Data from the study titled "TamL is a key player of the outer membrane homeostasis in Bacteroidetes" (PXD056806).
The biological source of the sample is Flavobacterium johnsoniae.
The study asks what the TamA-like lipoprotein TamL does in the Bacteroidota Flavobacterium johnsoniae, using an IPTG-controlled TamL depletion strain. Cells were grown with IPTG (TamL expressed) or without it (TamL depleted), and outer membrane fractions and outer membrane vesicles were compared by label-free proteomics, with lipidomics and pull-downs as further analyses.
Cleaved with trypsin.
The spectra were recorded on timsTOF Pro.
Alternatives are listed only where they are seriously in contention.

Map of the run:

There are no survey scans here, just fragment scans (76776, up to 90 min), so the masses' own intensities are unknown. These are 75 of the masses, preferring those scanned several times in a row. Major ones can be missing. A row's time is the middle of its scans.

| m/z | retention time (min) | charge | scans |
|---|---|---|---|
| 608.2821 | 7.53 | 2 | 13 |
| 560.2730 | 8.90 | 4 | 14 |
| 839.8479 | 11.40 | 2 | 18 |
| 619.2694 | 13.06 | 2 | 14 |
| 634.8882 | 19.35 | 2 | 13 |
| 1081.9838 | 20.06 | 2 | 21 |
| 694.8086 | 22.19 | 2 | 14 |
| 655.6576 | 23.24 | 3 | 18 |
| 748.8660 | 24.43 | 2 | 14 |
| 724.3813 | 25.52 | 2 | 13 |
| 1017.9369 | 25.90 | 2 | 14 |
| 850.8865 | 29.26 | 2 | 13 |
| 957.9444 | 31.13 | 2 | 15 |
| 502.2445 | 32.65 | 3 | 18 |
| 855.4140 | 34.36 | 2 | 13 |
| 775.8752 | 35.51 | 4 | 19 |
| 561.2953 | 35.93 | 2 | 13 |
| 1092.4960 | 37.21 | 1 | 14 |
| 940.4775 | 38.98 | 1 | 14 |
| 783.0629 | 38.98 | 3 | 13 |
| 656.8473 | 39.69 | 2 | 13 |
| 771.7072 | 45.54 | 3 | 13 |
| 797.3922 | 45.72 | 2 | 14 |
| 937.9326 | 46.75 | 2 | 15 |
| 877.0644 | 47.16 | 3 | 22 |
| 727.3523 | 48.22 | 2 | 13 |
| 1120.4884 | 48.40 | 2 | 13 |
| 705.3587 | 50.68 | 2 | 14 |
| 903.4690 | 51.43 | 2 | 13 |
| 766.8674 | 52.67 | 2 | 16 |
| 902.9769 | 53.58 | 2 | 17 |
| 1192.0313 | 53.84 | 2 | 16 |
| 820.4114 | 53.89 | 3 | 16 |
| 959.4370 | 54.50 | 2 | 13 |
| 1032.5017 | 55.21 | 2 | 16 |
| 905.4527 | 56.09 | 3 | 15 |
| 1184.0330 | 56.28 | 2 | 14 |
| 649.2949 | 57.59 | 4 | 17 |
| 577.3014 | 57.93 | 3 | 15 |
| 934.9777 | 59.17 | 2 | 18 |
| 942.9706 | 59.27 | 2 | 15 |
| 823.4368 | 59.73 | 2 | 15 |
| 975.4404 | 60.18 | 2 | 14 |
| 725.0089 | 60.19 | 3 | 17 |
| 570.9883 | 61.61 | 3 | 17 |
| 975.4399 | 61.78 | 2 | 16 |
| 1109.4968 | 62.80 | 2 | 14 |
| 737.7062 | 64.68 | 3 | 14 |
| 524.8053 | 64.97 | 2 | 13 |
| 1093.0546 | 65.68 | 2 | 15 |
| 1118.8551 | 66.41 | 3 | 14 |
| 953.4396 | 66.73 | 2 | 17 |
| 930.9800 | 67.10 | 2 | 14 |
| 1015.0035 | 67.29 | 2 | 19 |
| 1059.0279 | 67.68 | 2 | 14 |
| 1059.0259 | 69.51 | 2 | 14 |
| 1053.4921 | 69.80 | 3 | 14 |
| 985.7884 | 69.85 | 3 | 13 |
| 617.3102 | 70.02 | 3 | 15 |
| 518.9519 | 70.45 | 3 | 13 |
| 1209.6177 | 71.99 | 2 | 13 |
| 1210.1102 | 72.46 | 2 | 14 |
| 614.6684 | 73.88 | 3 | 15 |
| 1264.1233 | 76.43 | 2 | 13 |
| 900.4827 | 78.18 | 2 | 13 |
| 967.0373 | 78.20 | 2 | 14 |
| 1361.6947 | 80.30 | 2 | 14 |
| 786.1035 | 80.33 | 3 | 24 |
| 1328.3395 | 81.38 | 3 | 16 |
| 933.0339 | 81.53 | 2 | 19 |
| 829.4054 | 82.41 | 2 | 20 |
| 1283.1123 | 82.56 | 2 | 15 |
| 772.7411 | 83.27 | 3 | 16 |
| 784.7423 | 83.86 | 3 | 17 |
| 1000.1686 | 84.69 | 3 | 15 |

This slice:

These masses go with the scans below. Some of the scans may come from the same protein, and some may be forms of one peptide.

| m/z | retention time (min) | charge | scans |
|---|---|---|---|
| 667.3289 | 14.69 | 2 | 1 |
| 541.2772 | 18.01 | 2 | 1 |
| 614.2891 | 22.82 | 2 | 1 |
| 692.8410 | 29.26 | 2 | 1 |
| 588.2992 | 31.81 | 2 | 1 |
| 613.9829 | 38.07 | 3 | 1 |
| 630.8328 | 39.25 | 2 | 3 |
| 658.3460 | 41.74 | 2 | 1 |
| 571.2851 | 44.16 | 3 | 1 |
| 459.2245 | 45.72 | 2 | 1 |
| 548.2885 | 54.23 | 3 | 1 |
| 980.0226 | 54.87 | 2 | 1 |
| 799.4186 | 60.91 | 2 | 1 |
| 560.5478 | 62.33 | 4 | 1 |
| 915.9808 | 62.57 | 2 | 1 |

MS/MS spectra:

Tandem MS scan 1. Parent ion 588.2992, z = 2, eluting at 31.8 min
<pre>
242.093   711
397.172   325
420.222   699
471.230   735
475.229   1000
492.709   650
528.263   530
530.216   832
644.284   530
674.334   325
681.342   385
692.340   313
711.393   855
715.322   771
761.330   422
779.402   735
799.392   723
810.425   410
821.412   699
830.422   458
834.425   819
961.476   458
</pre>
First choice: TLSLYGGSYSK
Confidence in the match: 0.55
Alternatives: anything else 0.45
Interpreted peaks:
961.476 → y9
779.402 → b8

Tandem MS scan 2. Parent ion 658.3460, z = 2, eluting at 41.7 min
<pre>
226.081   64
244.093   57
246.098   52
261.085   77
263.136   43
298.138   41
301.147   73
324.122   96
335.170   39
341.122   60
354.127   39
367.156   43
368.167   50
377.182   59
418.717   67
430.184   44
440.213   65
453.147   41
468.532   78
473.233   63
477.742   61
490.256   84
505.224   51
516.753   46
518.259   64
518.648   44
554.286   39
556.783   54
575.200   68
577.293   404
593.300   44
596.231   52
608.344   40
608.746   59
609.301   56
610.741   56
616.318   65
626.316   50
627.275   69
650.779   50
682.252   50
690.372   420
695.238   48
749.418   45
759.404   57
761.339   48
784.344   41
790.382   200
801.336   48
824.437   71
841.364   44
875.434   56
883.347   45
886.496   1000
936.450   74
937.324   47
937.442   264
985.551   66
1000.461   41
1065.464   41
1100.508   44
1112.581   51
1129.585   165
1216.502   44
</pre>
First choice: SVNEPVISEVSR
Confidence in the match: 0.99
Interpreted peaks:
490.256 → y4
577.293 → y5
690.372 → y6
886.496 → y8
1129.585 → y10
301.147 → b3
626.316 → b6
473.233 → y4-NH3
556.783 → y10-NH3^2
226.081 → internal NE-H2O
244.093 → internal NE
440.213 → internal VNEP

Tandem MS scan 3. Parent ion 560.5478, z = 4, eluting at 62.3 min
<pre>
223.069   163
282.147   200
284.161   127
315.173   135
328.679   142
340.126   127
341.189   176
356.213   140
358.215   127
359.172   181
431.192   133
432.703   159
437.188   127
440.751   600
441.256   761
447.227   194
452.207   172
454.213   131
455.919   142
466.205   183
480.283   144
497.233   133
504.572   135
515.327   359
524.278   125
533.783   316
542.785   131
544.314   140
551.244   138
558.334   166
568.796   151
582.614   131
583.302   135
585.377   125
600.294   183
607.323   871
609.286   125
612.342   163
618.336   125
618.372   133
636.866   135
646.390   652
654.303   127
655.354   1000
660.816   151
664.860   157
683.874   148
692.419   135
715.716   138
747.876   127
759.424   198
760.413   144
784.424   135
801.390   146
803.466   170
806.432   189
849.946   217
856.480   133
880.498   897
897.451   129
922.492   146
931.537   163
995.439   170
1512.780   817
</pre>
First choice: LIEQGSVGEIFADPKHELTR
Confidence in the match: 0.90
Interpreted peaks:
655.354 → y5
880.498 → y7
440.751 → y7^2
533.783 → y9^2
607.323 → y10^2
1512.780 → y13
806.432 → y14^2
849.946 → y15^2
356.213 → b3
784.424 → b8
747.876 → y13-H2O^2
524.278 → b5-NH3
431.192 → internal FADP
447.227 → internal GEIF

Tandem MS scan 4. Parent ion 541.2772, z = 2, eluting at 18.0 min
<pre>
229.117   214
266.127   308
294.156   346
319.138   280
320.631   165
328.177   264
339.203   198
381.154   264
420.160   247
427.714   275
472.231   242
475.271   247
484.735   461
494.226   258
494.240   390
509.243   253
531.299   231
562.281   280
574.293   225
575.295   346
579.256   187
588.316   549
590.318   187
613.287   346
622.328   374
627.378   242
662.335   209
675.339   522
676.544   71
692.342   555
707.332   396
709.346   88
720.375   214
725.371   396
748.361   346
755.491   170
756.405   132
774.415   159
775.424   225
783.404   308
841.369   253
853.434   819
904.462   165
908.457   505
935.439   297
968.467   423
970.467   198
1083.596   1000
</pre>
First choice: IDAGHGVGPMK
Confidence in the match: 0.99
Interpreted peaks:
531.299 → y5
588.316 → y6
725.371 → y7
853.434 → y9
968.467 → y10
484.735 → y10^2
229.117 → b2
494.240 → b5
935.439 → b10
266.127 → internal AGH
294.156 → internal HGV
381.154 → internal DAGH

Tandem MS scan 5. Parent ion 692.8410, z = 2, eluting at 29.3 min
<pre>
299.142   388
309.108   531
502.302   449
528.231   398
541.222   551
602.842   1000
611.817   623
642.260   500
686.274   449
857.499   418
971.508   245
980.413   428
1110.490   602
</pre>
First choice: YYSNNGAINIQK
Confidence in the match: 0.90
Interpreted peaks:
502.302 → y4
857.499 → y8
971.508 → y9
642.260 → b5
980.413 → b9-NH3
299.142 → a2

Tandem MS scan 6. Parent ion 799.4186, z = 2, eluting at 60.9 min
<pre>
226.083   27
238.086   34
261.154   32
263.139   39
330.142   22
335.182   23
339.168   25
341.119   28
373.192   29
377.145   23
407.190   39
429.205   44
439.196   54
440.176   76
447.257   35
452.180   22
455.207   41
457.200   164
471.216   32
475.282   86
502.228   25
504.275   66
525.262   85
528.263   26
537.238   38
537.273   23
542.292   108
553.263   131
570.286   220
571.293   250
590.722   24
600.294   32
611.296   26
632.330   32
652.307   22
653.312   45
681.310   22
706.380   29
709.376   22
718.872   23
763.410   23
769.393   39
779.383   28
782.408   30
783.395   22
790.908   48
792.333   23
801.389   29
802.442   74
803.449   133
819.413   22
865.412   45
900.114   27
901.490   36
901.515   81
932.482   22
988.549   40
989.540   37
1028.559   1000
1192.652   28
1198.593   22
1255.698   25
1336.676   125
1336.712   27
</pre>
First choice: VDQNIPIEDVAGTVK
Confidence in the match: 0.90
Interpreted peaks:
475.282 → y5
1028.559 → y10
1255.698 → y12
457.200 → b4
570.286 → b5
801.389 → y8-NH3
439.196 → b4-H2O
440.176 → b4-NH3
553.263 → b5-NH3
763.410 → b7-NH3
429.205 → a4
542.292 → a5
790.908 → precursor-NH3^2
471.216 → internal DQNI
Further peaks fit a co-eluting peptide: YVGSGFSVGLQGSVNK, charge 2, m/z 799.91; its peaks: y2 261.154, b2 263.139, b4 407.190, y4 447.257, y5 504.275, y6 632.330, y8 802.442, y14 1336.676

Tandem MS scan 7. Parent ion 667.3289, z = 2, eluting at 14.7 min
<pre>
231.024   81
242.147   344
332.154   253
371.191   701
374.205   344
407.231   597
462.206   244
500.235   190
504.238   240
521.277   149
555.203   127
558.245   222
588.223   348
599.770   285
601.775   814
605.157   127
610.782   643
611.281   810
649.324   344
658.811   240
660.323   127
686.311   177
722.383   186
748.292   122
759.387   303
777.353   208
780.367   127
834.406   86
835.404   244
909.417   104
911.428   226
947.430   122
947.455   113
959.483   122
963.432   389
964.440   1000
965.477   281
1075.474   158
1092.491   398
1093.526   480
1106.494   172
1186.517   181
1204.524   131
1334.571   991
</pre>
First choice: LQEENAQNPYK
Confidence in the match: 0.90
Interpreted peaks:
407.231 → y3
521.277 → y4
649.324 → y5
834.406 → y7
1092.491 → y9
610.782 → y10^2
242.147 → b2
371.191 → b3
500.235 → b4
504.238 → y4-NH3
1075.474 → y9-NH3
601.775 → y10-H2O^2
909.417 → b8-H2O
658.811 → precursor-NH3^2
611.281 → y10^2 isotope

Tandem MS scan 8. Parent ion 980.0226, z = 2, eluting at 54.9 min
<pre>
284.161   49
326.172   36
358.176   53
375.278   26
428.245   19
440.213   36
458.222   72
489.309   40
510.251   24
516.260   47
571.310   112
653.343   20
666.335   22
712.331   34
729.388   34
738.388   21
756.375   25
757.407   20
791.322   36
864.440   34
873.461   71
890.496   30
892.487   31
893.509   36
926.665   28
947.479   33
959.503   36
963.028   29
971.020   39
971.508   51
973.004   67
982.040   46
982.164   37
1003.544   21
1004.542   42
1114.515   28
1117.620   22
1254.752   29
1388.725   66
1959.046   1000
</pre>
First choice: LTENIGGASINLSAEDVKK
Confidence in the match: 0.90
Interpreted peaks:
489.309 → y4
1003.544 → y9
1388.725 → y14
458.222 → b4
571.310 → b5
756.375 → b8
864.440 → y17-NH3^2
326.172 → b3-H2O
440.213 → b4-H2O
738.388 → b8-H2O
971.020 → precursor-H2O^2
971.508 → precursor-NH3^2
1959.046 → precursor

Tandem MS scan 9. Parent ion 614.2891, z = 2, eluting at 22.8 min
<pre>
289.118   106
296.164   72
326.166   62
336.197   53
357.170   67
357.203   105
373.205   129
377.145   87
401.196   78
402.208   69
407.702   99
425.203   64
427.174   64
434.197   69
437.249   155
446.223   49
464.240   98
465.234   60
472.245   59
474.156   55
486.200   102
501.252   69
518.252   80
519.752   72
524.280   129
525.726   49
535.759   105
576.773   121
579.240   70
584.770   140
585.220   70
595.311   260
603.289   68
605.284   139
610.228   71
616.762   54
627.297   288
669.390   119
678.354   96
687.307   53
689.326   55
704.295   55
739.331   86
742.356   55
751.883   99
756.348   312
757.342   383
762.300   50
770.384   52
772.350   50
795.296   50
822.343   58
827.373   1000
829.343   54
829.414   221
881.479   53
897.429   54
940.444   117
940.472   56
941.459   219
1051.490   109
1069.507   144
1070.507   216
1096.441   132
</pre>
First choice: SAELAEYETSK
Confidence in the match: 0.99
Interpreted peaks:
464.240 → y4
627.297 → y5
756.348 → y6
827.373 → y7
940.472 → y8
1069.507 → y9
401.196 → b4
472.245 → b5
446.223 → y4-H2O
739.331 → y6-NH3
1051.490 → y9-H2O
605.284 → precursor-H2O^2

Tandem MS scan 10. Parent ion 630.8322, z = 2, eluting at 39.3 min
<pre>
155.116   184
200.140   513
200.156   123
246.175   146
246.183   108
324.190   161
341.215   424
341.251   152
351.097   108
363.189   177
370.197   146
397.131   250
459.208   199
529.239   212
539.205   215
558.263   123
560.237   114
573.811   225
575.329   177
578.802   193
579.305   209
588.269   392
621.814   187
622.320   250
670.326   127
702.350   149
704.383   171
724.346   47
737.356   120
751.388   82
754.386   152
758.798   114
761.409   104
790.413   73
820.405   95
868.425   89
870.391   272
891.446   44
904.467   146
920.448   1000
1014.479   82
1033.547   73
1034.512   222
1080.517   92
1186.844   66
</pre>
First choice: NILTDENKWK
Confidence in the match: 0.98
Interpreted peaks:
575.329 → y4
704.383 → y5
920.448 → y7
1033.547 → y8
573.811 → y9^2
341.215 → b3
324.190 → b3-NH3
200.140 → a2
622.320 → precursor-NH3^2
459.208 → internal LTDE
558.263 → internal ENKW

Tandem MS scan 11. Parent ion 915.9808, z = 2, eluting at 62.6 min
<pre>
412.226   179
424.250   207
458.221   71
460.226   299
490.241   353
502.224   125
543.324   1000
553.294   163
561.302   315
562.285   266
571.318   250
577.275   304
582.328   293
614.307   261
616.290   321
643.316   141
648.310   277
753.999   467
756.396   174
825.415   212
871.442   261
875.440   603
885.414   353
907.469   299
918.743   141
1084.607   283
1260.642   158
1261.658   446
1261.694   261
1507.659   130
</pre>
Relative to scan 8, the neutral mass is about 128.08 Da lighter. Shared peaks include that scan's b4 and b5. Moved by the same mass: that scan's y9 to 875.440 (y8 here), y14 to 1260.642 (y13 here).
First choice: LTENIGGASINLSAEDVK
Confidence in the match: 0.90
Interpreted peaks:
490.241 → y4
648.310 → y6
875.440 → y8
1260.642 → y13
458.221 → b4
571.318 → b5
756.396 → b8
553.294 → b5-H2O
825.415 → b9-H2O
907.469 → precursor-NH3^2

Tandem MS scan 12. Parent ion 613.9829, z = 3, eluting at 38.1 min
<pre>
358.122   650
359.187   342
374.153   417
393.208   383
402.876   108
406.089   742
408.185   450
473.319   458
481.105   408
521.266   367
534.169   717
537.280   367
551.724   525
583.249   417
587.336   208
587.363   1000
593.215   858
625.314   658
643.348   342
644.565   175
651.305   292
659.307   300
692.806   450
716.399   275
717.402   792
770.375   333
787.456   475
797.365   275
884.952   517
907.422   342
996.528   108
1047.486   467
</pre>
First choice: AAITHPAFDEAENAVRK
Confidence in the match: 0.90
Interpreted peaks:
473.319 → y4
587.363 → y5
716.399 → y6
625.314 → y11^2
884.952 → y16^2

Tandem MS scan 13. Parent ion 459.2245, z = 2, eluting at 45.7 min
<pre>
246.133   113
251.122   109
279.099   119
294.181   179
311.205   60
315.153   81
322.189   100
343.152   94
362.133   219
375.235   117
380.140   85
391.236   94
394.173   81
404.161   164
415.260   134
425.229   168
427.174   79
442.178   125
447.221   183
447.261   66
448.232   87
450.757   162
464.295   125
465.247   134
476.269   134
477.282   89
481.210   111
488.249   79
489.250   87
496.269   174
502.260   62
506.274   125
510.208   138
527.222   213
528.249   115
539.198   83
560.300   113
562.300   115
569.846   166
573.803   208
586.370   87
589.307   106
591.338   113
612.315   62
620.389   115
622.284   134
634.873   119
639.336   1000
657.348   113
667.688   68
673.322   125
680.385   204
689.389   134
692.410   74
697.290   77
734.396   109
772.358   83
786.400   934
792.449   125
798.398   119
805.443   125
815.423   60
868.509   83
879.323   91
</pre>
First choice: MFYDTIK
Confidence in the match: 0.85
Alternatives: anything else 0.15
Interpreted peaks:
476.269 → y4
639.336 → y5
786.400 → y6
442.178 → b3
539.198 → b4-H2O
251.122 → a2

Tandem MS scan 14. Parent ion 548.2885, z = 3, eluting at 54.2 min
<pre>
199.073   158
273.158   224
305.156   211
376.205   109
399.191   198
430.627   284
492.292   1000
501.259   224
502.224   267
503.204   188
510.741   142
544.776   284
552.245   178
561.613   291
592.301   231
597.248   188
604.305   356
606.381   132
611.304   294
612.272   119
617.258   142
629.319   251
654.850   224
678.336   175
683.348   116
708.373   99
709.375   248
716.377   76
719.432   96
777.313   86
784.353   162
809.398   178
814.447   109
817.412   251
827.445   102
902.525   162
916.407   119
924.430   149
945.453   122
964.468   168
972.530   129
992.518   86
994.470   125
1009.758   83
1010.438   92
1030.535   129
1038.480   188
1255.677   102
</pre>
First choice: IHQIDTTDNIVAFR
Confidence in the match: 0.90
Interpreted peaks:
719.432 → y6
492.292 → b4
708.373 → b6
924.430 → b8
1038.480 → b9
305.156 → y2-NH3
376.205 → y3-NH3
817.412 → y7-NH3
510.741 → b9-H2O^2

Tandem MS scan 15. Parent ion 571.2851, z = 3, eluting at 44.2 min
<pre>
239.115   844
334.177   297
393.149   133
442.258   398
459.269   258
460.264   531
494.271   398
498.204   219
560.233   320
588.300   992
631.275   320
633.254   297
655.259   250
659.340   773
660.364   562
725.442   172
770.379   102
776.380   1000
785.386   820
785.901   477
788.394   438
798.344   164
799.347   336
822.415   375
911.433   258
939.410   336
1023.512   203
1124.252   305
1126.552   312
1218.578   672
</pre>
First choice: AAITHPAFDEAENAVR
Confidence in the match: 0.90
Interpreted peaks:
459.269 → y4
588.300 → y5
659.340 → y6
788.394 → y7
1218.578 → y11
785.386 → y14^2
494.271 → b5
770.379 → y7-H2O
776.380 → y14-H2O^2
239.115 → internal TH
560.233 → internal PAFDE
631.275 → internal PAFDEA

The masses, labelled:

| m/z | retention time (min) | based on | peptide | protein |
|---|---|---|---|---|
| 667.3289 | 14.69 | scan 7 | LQEENAQNPYK | sucrose-phosphate synthase (A5FCT9) |
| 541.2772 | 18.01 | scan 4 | IDAGHGVGPMK | succinate dehydrogenase (A5FEM1) |
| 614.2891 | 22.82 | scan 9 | SAELAEYETSK | sucrose-phosphate synthase (A5FCT9) |
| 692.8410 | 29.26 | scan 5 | YYSNNGAINIQK | sucrose-phosphate synthase (A5FCT9) |
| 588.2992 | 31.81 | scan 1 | TLSLYGGSYSK (uncertain) | Leucine-rich repeat-containing protein, typical subtype (A5FEV4), if the peptide is right |
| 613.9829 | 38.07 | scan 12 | AAITHPAFDEAENAVRK | succinate dehydrogenase (A5FEM1) |
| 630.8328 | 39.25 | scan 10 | NILTDENKWK | sucrose-phosphate synthase (A5FCT9) |
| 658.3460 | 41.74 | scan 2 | SVNEPVISEVSR | ABC transporter, ATPase subunit (A5FCR6) |
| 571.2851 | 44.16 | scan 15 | AAITHPAFDEAENAVR | succinate dehydrogenase (A5FEM1) |
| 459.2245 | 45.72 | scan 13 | MFYDTIK | succinate dehydrogenase (A5FEM1) |
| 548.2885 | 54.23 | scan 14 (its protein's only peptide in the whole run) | IHQIDTTDNIVAFR | SpoIIAA-like (A0A1M5TUA8) (rests on one peptide) |
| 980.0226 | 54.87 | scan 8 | LTENIGGASINLSAEDVKK | Predicted oxidoreductase (A0A1M5KNL2) |
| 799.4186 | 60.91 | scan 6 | VDQNIPIEDVAGTVK | Predicted oxidoreductase (A0A1M5KNL2) |
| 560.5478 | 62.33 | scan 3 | LIEQGSVGEIFADPKHELTR | ABC transporter, ATPase subunit (A5FCR6) |
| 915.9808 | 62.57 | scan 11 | LTENIGGASINLSAEDVK | Predicted oxidoreductase (A0A1M5KNL2) |

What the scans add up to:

- Scans 2 and 3: 2 peptides of ABC transporter, ATPase subunit (Fjoh_3986, A5FCR6). These scans cover residues 219-238 and 277-288 of its 343 residues.
- Scans 4, 12, 13 and 15: 4 peptides of succinate dehydrogenase (Fjoh_3325, A5FEM1). These scans cover residues 95-101, 340-350 and 468-484 of its 636 residues.
- Scans 5, 7, 9 and 10: 4 peptides of sucrose-phosphate synthase (Fjoh_3967, A5FCT9). These scans cover residues 420-441, 596-606 and 695-705 of its 729 residues.
- Scans 6, 8 and 11: 3 peptides of Predicted oxidoreductase (SAMN05444388_103150, A0A1M5KNL2). These scans cover residues 124-138 and 283-301 of its 326 residues.